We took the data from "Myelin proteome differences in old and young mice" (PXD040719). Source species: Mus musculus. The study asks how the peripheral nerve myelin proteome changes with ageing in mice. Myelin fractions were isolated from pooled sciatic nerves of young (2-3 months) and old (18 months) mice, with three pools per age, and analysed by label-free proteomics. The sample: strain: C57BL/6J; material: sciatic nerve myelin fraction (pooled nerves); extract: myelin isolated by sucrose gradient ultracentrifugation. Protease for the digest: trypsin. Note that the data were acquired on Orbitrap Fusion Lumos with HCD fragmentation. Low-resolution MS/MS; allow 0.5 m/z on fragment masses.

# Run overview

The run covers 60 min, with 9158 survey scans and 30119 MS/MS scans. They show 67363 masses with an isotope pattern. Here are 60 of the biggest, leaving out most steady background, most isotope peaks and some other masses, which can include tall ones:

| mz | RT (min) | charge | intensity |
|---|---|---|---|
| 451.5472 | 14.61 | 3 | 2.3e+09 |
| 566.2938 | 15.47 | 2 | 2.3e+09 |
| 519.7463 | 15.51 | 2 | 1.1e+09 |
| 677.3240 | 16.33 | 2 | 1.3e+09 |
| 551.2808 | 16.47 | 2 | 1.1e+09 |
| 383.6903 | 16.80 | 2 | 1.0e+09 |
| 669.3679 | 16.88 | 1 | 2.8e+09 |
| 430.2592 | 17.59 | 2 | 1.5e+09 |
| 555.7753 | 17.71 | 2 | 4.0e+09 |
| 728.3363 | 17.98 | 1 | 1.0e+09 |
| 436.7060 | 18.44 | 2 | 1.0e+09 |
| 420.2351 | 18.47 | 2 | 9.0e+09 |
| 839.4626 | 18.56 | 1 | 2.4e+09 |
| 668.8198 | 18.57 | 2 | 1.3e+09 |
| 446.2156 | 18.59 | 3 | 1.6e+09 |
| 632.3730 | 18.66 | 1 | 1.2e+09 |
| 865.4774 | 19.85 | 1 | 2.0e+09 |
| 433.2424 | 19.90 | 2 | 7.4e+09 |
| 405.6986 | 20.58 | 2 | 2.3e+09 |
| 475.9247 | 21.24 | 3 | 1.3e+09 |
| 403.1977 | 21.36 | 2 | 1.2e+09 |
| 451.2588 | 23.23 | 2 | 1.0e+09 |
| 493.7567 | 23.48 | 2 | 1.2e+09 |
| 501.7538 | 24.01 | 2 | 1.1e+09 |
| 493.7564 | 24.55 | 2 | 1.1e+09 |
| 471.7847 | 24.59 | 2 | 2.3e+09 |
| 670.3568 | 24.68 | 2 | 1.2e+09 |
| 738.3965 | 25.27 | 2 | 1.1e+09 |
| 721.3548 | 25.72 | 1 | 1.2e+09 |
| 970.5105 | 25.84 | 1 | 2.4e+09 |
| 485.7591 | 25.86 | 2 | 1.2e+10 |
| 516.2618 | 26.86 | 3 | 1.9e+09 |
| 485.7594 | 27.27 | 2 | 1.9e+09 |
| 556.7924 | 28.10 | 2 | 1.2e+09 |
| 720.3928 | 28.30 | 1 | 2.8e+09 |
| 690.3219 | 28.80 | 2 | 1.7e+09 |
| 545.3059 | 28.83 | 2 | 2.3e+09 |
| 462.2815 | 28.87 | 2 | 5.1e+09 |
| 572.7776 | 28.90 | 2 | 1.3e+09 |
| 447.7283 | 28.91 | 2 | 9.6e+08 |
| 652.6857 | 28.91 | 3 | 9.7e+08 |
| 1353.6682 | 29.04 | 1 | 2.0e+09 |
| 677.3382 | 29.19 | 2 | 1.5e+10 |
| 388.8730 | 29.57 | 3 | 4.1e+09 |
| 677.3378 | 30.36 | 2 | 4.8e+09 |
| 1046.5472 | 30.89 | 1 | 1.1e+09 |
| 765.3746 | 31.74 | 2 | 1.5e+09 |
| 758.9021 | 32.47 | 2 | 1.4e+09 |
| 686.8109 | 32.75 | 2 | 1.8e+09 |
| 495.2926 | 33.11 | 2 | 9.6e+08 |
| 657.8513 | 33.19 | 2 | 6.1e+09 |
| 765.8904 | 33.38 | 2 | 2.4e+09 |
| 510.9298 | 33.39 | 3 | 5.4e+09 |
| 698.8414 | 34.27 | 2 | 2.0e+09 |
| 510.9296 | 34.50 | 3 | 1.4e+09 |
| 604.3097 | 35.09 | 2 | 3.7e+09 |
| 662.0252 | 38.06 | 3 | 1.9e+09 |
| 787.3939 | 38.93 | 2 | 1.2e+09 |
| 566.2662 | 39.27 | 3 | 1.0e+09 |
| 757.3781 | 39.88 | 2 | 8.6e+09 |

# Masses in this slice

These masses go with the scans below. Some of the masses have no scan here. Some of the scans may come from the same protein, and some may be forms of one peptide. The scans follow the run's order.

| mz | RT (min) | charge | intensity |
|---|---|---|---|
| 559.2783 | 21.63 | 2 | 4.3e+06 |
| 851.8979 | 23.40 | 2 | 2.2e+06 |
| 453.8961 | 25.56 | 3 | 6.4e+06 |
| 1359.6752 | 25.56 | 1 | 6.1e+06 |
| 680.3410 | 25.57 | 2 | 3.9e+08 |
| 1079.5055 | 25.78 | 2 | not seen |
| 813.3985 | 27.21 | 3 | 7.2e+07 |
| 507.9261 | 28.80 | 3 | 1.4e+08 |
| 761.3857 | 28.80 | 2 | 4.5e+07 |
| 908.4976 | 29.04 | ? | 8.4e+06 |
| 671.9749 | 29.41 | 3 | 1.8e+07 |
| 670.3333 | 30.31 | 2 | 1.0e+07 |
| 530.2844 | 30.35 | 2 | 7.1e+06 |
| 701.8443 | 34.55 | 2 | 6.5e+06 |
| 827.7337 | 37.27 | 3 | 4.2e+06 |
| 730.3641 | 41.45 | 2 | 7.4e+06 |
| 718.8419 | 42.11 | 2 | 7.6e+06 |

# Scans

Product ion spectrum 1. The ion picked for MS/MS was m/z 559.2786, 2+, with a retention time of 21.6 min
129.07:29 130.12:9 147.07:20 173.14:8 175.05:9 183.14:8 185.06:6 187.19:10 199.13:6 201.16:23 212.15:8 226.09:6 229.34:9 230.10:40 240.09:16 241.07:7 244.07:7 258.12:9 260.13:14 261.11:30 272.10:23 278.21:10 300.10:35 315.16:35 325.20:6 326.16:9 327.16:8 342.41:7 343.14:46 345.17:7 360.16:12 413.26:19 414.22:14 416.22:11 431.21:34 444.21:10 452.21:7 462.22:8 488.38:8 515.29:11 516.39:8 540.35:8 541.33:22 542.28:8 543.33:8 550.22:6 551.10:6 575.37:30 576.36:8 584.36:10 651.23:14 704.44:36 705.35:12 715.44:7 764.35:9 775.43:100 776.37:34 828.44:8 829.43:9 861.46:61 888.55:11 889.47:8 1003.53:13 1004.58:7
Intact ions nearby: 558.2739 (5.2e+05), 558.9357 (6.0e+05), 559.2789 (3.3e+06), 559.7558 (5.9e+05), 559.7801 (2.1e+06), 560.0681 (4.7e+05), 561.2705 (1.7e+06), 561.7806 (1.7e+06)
Peak assignments:
| m/z | ion |
|---|---|
| 129.07 | y(1)-H2O |
| 147.07 | y(1) |
| 212.15 | b(2)-H2O |
| 230.10 | b(2) |
| 244.07 | y(2)-NH3 |
| 261.11 | y(2) |
| 315.16 | a(3) |
| 325.20 | b(3)-H2O |
| 326.16 | b(3)-NH3 |
| 343.14 | b(3) |
| 360.16 | y(3) |
| 414.22 | b(4) |
| 488.38 | y(4) |
| 515.29 | a(5) |
| 543.33 | b(5) |
| 550.22 | precursor-H2O(2+) |
| 575.37 | y(5) |
| 576.36 | y(5)+i |
| 704.44 | y(6) |
| 705.35 | y(6)+i |
| 775.43 | y(7) |
| 776.37 | y(7)+i |
| 829.43 | a(8) |
| 888.55 | y(8) |
| 1003.53 | y(9) |
| 1004.58 | y(9)+i |
Rank 1: (+43.01)-ADIAESQVNK
Confidence: moderate, 80%
Source protein: Myosin-4 (Myh4, Q5SX39) (or a close relative), if the peptide is right

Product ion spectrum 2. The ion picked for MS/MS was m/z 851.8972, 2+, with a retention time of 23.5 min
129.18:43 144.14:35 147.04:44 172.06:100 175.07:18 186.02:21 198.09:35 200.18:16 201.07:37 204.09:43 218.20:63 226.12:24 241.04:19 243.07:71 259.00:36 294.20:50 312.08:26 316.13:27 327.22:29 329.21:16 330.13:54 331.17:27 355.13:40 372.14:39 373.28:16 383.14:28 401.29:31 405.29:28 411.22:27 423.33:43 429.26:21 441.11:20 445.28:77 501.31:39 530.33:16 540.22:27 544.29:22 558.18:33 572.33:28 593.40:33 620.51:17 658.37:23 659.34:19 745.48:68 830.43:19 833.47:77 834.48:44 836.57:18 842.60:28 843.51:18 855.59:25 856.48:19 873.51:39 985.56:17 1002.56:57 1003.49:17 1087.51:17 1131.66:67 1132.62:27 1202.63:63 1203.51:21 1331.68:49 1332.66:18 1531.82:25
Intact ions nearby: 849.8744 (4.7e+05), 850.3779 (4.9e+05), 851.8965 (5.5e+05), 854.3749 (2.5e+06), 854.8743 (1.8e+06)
Peak assignments:
| m/z | ion |
|---|---|
| 129.18 | y(1)-H2O |
| 144.14 | a(1) |
| 147.04 | y(1) |
| 172.06 | b(1) |
| 200.18 | y(2)-H2O |
| 218.20 | y(2) |
| 226.12 | b(2)-NH3 |
| 243.07 | b(2) |
| 355.13 | b(3)-NH3 |
| 372.14 | b(3) |
| 445.28 | y(4) |
| 501.31 | b(4) |
| 544.29 | y(5) or a(5) |
| 572.33 | b(5) |
| 658.37 | y(6) |
| 745.48 | y(7) |
| 830.43 | b(7) |
| 855.59 | y(8)-H2O |
| 873.51 | y(8) |
| 985.56 | y(9)-NH3 |
| 1002.56 | y(9) |
| 1003.49 | y(9)+i |
| 1131.66 | y(10) |
| 1132.62 | y(10)+i |
| 1202.63 | y(11) |
| 1203.51 | y(11)+i |
| 1331.68 | y(12) |
| 1332.66 | y(12)+i |
| 1531.82 | y(14) |
Rank 1: (+43.01)-QAEEAEEQSNVNLAK
Confidence: strong, 90%
Source protein: Myosin-4 (Myh4, Q5SX39) (or a close relative)

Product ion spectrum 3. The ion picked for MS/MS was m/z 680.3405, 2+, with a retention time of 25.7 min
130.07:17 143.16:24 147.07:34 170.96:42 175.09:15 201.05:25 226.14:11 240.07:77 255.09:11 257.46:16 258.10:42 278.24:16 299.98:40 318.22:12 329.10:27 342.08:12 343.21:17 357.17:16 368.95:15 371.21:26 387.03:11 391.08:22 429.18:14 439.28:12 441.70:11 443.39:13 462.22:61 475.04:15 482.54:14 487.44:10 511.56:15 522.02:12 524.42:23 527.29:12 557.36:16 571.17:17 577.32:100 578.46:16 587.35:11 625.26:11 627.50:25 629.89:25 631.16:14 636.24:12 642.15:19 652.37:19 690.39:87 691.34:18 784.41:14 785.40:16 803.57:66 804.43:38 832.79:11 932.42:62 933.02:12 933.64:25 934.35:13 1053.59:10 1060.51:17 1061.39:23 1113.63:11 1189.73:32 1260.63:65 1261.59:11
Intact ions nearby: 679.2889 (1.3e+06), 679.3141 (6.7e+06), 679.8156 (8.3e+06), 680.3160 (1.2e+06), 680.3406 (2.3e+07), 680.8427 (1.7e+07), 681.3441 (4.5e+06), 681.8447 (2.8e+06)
Peak assignments:
| m/z | ion |
|---|---|
| 143.16 | a(2) |
| 170.96 | b(2) |
| 175.09 | y(1) |
| 299.98 | b(3) |
| 391.08 | y(3) |
| 462.22 | y(4) |
| 557.36 | b(5) |
| 577.32 | y(5) |
| 578.46 | y(5)+i |
| 652.37 | b(6)-H2O |
| 690.39 | y(6) |
| 691.34 | y(6)+i |
| 785.40 | y(7)-H2O |
| 803.57 | y(7) |
| 804.43 | y(7)+i |
| 932.42 | y(8) |
| 1060.51 | y(9) |
| 1189.73 | y(10) |
| 1260.63 | y(11) |
| 1261.59 | y(11)+i |
Rank 1: VAEQELLDASER
Confidence: very strong, 99%
Source protein: Myosin-4 (Myh4, Q5SX39)

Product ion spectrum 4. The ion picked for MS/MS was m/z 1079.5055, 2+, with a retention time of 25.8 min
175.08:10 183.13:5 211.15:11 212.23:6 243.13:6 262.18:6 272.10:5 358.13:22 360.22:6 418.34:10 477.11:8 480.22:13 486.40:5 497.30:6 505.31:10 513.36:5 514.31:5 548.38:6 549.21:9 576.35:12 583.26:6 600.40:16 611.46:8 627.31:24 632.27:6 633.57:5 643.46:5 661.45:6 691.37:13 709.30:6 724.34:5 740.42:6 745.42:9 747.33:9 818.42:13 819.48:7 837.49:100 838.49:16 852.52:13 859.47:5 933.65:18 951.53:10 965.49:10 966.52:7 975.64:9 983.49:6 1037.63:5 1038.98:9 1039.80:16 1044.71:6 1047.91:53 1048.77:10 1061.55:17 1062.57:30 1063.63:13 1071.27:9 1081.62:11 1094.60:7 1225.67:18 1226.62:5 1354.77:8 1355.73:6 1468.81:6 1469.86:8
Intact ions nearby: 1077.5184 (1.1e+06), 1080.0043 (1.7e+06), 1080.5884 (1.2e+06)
Peak assignments:
| m/z | ion |
|---|---|
| 175.08 | y(1) |
| 272.10 | y(2)-NH3 |
| 360.22 | y(3) |
| 480.22 | y(4)-NH3 |
| 497.30 | y(4) |
| 549.21 | a(5) |
| 611.46 | y(5) |
| 724.34 | y(6) |
| 852.52 | y(7) |
| 933.65 | b(8) |
| 965.49 | y(8) |
| 966.52 | y(8)+i |
| 1094.60 | y(9) |
| 1225.67 | y(10) |
| 1226.62 | y(10)+i |
| 1354.77 | y(11) |
| 1355.73 | y(11)+i |
| 1468.81 | y(12) |
Rank 1: KM(+15.99)EGDLNEMEIQLNHANR
Confidence: very strong, 98%
Source protein: Myosin-4 (Myh4, Q5SX39) (or a close relative)

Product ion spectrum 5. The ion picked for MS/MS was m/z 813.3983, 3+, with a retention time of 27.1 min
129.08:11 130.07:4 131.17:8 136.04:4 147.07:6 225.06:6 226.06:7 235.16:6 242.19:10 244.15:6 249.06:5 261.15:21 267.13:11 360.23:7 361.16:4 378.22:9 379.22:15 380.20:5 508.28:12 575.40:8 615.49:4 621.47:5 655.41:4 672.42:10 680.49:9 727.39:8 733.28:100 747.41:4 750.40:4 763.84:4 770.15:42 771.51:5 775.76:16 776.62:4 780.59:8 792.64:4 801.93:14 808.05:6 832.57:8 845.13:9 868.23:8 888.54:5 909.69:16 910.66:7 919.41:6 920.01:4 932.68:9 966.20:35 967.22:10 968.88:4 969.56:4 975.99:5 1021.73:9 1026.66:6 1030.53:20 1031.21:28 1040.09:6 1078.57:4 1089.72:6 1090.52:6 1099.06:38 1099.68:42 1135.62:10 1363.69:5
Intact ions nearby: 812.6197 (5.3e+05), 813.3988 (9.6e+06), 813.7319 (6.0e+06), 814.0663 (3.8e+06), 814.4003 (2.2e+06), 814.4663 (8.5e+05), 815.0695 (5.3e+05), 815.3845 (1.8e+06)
Peak assignments:
| m/z | ion |
|---|---|
| 129.08 | y(1)-H2O |
| 131.17 | y(2)(2+) |
| 147.07 | y(1) |
| 225.06 | b(2)-NH3 |
| 242.19 | b(2) |
| 244.15 | y(2)-NH3 |
| 261.15 | y(2) |
| 360.23 | y(3) |
| 379.22 | b(3) |
| 380.20 | b(3)+i |
| 508.28 | b(4) |
| 575.40 | y(5) |
| 621.47 | b(5) |
| 680.49 | y(12)(2+) |
| 733.28 | y(19)(3+) |
| 750.40 | b(6) |
| 771.51 | y(14)-H2O(2+) |
| 775.76 | b(13)(2+) or y(20)(3+) |
| 780.59 | y(14)(2+) |
| 832.57 | b(14)(2+) |
| 845.13 | y(15)(2+) |
| 868.23 | b(15)(2+) |
| 888.54 | y(8) |
| 909.69 | y(16)(2+) |
| 932.68 | b(16)(2+) |
| 966.20 | y(17)(2+) |
| 975.99 | b(17)(2+) |
| 1021.73 | y(18)-H2O(2+) |
| 1030.53 | y(18)(2+) |
| 1040.09 | b(18)(2+) |
| 1089.72 | b(19)(2+) |
| 1099.06 | y(19)(2+) |
Rank 1: IQHELEEAEERADIAESQVNK
Confidence: weak, 50%
Lower-ranked matches: LQHELEEAEERADIAESQVNK [weak, 50%]
Source protein: Myosin-4 (Myh4, Q5SX39) (or a close relative)

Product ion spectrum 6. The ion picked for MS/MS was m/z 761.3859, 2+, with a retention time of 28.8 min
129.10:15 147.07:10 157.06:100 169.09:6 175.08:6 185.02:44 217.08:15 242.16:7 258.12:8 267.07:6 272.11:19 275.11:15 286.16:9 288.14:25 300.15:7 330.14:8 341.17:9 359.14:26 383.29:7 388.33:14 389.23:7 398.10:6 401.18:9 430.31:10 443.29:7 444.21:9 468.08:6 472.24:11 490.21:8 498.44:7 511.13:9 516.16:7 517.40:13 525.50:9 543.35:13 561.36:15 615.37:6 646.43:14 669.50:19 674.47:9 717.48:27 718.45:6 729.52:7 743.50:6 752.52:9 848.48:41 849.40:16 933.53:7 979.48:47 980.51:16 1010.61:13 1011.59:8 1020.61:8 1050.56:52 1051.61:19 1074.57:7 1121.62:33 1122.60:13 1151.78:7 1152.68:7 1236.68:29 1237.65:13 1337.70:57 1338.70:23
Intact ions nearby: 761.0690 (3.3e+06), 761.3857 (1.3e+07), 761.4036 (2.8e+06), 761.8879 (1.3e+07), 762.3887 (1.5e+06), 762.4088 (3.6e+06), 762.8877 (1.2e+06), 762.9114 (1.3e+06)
Peak assignments:
| m/z | ion |
|---|---|
| 129.10 | y(1)-H2O |
| 147.07 | y(1) |
| 157.06 | a(2) |
| 185.02 | b(2) |
| 275.11 | y(2) |
| 286.16 | b(3) |
| 383.29 | b(4)-H2O |
| 388.33 | y(3) |
| 401.18 | b(4) |
| 444.21 | a(5) |
| 472.24 | b(5) |
| 490.21 | y(8)(2+) |
| 517.40 | y(4) |
| 543.35 | b(6) |
| 561.36 | y(10)(2+) |
| 646.43 | y(5) |
| 669.50 | y(12)(2+) |
| 674.47 | b(7) |
| 717.48 | y(6) |
| 718.45 | y(6)+i |
| 752.52 | precursor-H2O(2+) |
| 848.48 | y(7) |
| 849.40 | y(7)+i |
| 979.48 | y(8) |
| 980.51 | y(8)+i |
| 1050.56 | y(9) |
| 1051.61 | y(9)+i |
| 1121.62 | y(10) |
| 1122.60 | y(10)+i |
| 1236.68 | y(11) |
| 1237.65 | y(11)+i |
| 1337.70 | y(12) |
| 1338.70 | y(12)+i |
Rank 1: AITDAAMMAEELKK
Confidence: very strong, 99%
Source protein: Myosin-4 (Myh4, Q5SX39) (or a close relative)

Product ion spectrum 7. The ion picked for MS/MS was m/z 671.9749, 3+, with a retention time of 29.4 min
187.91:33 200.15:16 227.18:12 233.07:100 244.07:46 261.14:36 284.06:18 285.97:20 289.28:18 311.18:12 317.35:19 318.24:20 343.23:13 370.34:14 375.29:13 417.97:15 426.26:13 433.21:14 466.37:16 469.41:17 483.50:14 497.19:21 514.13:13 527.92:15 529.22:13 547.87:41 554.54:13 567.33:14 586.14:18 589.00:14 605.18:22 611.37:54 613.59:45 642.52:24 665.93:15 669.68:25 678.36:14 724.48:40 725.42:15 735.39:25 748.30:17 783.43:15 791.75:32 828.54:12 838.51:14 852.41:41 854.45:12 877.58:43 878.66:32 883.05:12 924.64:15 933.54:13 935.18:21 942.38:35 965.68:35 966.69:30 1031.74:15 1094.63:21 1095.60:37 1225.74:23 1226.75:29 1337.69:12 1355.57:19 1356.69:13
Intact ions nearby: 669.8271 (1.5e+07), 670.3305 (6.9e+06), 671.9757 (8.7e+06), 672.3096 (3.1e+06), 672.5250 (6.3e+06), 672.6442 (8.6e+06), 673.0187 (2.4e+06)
Against scan 4, the neutral mass is about 144.09 Da lighter. Shared peaks include that scan's y(4), y(5), y(6), y(7), y(8), y(9) and y(10).
Peak assignments:
| m/z | ion |
|---|---|
| 233.07 | a(2) |
| 261.14 | b(2) |
| 289.28 | y(2) |
| 318.24 | b(3) |
| 343.23 | y(3)-NH3 |
| 433.21 | b(4) |
| 483.50 | y(8)(2+) |
| 497.19 | y(4) |
| 547.87 | y(9)(2+) |
| 611.37 | y(5) |
| 613.59 | y(10)(2+) |
| 724.48 | y(6) |
| 725.42 | y(6)+i |
| 791.75 | y(13)(2+) |
| 852.41 | y(7) |
| 854.45 | b(15)-H2O(2+) |
| 877.58 | y(15)(2+) |
| 942.38 | y(16)(2+) |
| 965.68 | y(8) |
| 1094.63 | y(9) |
| 1225.74 | y(10) |
Rank 1: MEGDLNEMEIQLNHANR
Confidence: very strong, 99%
Source protein: Myosin-4 (Myh4, Q5SX39) (or a close relative)

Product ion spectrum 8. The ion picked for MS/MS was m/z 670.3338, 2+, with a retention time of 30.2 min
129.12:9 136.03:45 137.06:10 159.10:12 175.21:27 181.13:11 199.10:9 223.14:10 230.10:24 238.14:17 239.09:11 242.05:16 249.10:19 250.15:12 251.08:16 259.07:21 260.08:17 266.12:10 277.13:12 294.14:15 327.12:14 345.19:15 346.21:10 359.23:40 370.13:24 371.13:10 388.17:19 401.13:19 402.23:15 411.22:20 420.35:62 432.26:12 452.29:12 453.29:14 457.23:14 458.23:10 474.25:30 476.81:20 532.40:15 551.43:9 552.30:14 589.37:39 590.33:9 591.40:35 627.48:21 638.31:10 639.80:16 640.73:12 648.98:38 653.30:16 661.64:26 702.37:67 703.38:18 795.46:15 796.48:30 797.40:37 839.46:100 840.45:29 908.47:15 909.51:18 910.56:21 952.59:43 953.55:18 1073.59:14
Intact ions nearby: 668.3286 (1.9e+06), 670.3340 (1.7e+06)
Peak assignments:
| m/z | ion |
|---|---|
| 159.10 | b(1) |
| 175.21 | y(1) |
| 242.05 | b(2)-H2O |
| 260.08 | b(2) |
| 359.23 | y(3) |
| 370.13 | b(3)-H2O |
| 388.17 | b(3) |
| 420.35 | y(7)(2+) |
| 457.23 | y(4)-NH3 |
| 474.25 | y(4) |
| 476.81 | y(8)(2+) |
| 589.37 | y(5) |
| 590.33 | y(5)+i |
| 591.40 | y(10)(2+) |
| 638.31 | b(5) |
| 661.64 | precursor-H2O(2+) |
| 702.37 | y(6) |
| 703.38 | y(6)+i |
| 839.46 | y(7) |
| 840.45 | y(7)+i |
| 952.59 | y(8) |
| 953.55 | y(8)+i |
Rank 1: (+43.01)-DTQLHLDDALR
Confidence: moderate, 70%
Source protein: Myosin-4 (Myh4, Q5SX39) (or a close relative), if the peptide is right

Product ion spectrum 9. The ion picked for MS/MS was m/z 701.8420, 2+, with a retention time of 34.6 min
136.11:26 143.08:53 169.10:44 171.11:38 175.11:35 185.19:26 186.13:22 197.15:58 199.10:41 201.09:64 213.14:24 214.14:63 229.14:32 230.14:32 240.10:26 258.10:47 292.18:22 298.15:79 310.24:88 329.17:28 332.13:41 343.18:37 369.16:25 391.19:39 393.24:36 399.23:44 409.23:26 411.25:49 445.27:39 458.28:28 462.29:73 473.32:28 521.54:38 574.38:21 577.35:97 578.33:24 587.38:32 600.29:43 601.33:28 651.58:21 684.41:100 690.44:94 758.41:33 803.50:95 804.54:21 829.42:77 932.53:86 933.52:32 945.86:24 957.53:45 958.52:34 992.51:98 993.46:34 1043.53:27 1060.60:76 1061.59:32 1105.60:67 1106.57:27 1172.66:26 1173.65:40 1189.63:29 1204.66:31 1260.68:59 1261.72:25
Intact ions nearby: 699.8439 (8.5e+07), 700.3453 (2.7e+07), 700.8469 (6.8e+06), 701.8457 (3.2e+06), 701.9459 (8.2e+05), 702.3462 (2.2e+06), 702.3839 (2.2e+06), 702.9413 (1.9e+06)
Compared with scan 3, the neutral mass is about 43.00 Da heavier. The peaks in common include scan 3's y(4), y(5), y(6), y(7), y(8), y(9), y(10) and y(11). Moved by the same mass: that scan's b(2) to 214.14, b(3) to 343.18, b(5) to 600.29.
Peak assignments:
| m/z | ion |
|---|---|
| 143.08 | b(1) |
| 175.11 | y(1) |
| 214.14 | b(2) |
| 343.18 | b(3) |
| 391.19 | y(3) |
| 462.29 | y(4) |
| 577.35 | y(5) |
| 578.33 | y(5)+i |
| 600.29 | b(5) |
| 690.44 | y(6) |
| 803.50 | y(7) |
| 804.54 | y(7)+i |
| 932.53 | y(8) |
| 933.52 | y(8)+i |
| 1043.53 | y(9)-NH3 |
| 1060.60 | y(9) |
| 1061.59 | y(9)+i |
| 1172.66 | y(10)-NH3 |
| 1189.63 | y(10) |
| 1260.68 | y(11) |
| 1261.72 | y(11)+i |
Rank 1: (+43.01)-VAEQELLDASER
Confidence: strong, 90%
Source protein: Myosin-4 (Myh4, Q5SX39)

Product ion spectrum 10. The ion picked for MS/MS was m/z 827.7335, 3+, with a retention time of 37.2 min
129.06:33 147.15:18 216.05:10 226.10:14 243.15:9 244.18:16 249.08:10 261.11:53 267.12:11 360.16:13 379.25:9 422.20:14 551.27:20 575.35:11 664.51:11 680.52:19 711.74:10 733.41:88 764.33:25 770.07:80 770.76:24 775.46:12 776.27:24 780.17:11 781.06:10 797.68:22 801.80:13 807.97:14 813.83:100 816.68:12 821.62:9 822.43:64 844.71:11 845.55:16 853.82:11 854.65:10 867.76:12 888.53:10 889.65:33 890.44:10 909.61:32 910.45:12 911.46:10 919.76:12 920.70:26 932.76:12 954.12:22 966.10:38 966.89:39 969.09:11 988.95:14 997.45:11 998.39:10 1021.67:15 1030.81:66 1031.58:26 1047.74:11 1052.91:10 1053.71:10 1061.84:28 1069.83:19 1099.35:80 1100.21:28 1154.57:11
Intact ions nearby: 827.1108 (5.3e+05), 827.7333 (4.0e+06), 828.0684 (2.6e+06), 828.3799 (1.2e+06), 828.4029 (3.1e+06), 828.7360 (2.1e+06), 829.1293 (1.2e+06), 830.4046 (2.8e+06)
Peak assignments:
| m/z | ion |
|---|---|
| 129.06 | a(1) or y(1)-H2O |
| 147.15 | y(1) |
| 243.15 | y(2)-H2O |
| 244.18 | y(2)-NH3 |
| 261.11 | y(2) |
| 360.16 | y(3) |
| 422.20 | b(3) |
| 551.27 | b(4) |
| 575.35 | y(5) |
| 664.51 | b(5) |
| 680.52 | y(12)(2+) |
| 733.41 | y(19)(3+) |
| 775.46 | y(7) |
| 797.68 | b(13)(2+) |
| 853.82 | b(14)(2+) |
| 888.53 | y(8) |
| 889.65 | b(15)(2+) |
| 909.61 | y(16)(2+) |
| 954.12 | b(16)(2+) |
| 966.10 | y(17)(2+) |
| 997.45 | b(17)(2+) |
| 1030.81 | y(18)(2+) |
| 1061.84 | b(18)(2+) |
| 1099.35 | y(19)(2+) |
Rank 1: (+43.01)-IQHELEEAEERADIAESQVNK
Confidence: very weak, 25%
Lower-ranked matches: (+43.01)-LQHELEEAEERADIAESQVNK [very weak, 25%]
Source protein: Myosin-4 (Myh4, Q5SX39) (or a close relative), if the peptide is right

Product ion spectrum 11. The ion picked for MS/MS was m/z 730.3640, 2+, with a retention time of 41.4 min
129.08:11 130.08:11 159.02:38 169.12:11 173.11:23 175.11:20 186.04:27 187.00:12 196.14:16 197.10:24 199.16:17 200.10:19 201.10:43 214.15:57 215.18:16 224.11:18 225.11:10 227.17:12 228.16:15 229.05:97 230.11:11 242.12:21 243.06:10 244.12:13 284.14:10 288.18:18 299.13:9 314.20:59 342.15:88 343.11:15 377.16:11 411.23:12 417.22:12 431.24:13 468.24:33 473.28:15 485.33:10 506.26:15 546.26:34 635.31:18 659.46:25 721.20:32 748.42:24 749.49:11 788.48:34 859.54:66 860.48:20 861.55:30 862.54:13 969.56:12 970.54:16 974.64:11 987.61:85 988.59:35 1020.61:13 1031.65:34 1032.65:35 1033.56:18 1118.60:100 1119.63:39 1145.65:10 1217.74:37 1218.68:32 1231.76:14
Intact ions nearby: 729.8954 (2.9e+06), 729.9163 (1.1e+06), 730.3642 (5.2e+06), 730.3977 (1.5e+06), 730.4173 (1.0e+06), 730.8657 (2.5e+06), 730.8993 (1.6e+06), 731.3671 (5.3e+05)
Peak assignments:
| m/z | ion |
|---|---|
| 175.11 | y(1) |
| 201.10 | a(2) |
| 229.05 | b(2) |
| 288.18 | y(2) |
| 314.20 | a(3) |
| 342.15 | b(3) |
| 417.22 | y(3) |
| 473.28 | b(4) |
| 546.26 | y(4) |
| 659.46 | y(5) |
| 721.20 | precursor-H2O(2+) |
| 788.48 | y(6) |
| 859.54 | y(7) |
| 860.48 | y(7)+i |
| 969.56 | y(8)-H2O |
| 970.54 | y(8)-NH3 |
| 987.61 | y(8) |
| 988.59 | y(8)+i |
| 1118.60 | y(9) |
| 1119.63 | y(9)+i |
| 1231.76 | y(10) |
Rank 1: (+43.01)-ANLMQAEIEELR
Confidence: strong, 85%
Source protein: Myosin-4 (Myh4, Q5SX39)

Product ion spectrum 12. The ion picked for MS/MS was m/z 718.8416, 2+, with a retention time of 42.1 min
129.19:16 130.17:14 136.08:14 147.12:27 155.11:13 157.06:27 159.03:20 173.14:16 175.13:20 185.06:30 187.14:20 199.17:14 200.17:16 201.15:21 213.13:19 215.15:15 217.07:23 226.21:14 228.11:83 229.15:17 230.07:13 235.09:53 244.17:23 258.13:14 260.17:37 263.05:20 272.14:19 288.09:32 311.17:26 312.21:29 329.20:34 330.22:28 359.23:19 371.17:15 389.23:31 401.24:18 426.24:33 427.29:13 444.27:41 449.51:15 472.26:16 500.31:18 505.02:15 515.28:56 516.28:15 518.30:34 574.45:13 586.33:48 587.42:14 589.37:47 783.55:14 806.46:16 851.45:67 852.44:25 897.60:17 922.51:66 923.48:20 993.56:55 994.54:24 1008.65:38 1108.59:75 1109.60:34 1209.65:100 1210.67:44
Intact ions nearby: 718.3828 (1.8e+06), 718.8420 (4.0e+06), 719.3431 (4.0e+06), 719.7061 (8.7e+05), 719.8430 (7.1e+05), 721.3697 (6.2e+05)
Peak assignments:
| m/z | ion |
|---|---|
| 129.19 | y(1)-H2O |
| 147.12 | y(1) |
| 200.17 | a(2) |
| 228.11 | b(2) |
| 260.17 | y(2) |
| 311.17 | b(3)-H2O |
| 329.20 | b(3) |
| 371.17 | y(3)-H2O |
| 389.23 | y(3) |
| 426.24 | b(4)-H2O or y(7)(2+) |
| 444.27 | b(4) |
| 500.31 | y(4)-H2O |
| 515.28 | b(5) |
| 516.28 | b(5)+i |
| 518.30 | y(4) |
| 586.33 | b(6) |
| 587.42 | b(6)+i |
| 589.37 | y(5) |
| 851.45 | y(7) |
| 852.44 | y(7)+i |
| 922.51 | y(8) |
| 923.48 | y(8)+i |
| 993.56 | y(9) |
| 994.54 | y(9)+i |
| 1108.59 | y(10) |
| 1109.60 | y(10)+i |
| 1209.65 | y(11) |
| 1210.67 | y(11)+i |
Rank 1: (+43.01)-AITDAAMMAEELK
Confidence: strong, 90%
Source protein: Myosin-4 (Myh4, Q5SX39) (or a close relative)

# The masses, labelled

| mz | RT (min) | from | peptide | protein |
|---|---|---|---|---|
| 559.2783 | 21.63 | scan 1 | (+43.01)-ADIAESQVNK (uncertain) | Myh4 (or a close relative), if the peptide is right |
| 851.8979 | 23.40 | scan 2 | (+43.01)-QAEEAEEQSNVNLAK | Myh4 (or a close relative) |
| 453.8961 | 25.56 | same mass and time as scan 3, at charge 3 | VAEQELLDASER | Myh4 |
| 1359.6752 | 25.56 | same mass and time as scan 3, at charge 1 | VAEQELLDASER | Myh4 |
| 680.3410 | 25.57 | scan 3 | VAEQELLDASER | Myh4 |
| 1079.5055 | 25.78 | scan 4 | KM(+15.99)EGDLNEMEIQLNHANR | Myh4 (or a close relative) |
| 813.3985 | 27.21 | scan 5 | IQHELEEAEERADIAESQVNK (I or L uncertain) | Myh4 (or a close relative) |
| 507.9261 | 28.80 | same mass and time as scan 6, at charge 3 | AITDAAMMAEELKK | Myh4 (or a close relative) |
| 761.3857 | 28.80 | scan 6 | AITDAAMMAEELKK | Myh4 (or a close relative) |
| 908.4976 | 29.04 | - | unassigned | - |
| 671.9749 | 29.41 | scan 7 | MEGDLNEMEIQLNHANR | Myh4 (or a close relative) |
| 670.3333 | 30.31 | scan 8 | (+43.01)-DTQLHLDDALR (uncertain) | Myh4 (or a close relative), if the peptide is right |
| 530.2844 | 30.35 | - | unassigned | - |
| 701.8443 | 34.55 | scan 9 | (+43.01)-VAEQELLDASER | Myh4 |
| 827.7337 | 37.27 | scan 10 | (+43.01)-IQHELEEAEERADIAESQVNK (only a guess) | Myh4 (or a close relative), if the peptide is right |
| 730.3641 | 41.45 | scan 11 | (+43.01)-ANLMQAEIEELR | Myh4 |
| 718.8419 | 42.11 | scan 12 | (+43.01)-AITDAAMMAEELK | Myh4 (or a close relative) |

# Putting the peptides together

- Scans 2, 3, 4, 5, 6, 7, 9, 11 and 12: 8 peptides of Myosin-4 (Myh4, Q5SX39). These scans cover residues 1621-1638, 1682-1693, 1705-1716, 1762-1775, 1885-1899 and 1903-1923 of its 1939 residues. 6 of the peptides could also come from a close relative. Scans 1, 8 and 10 may belong here too.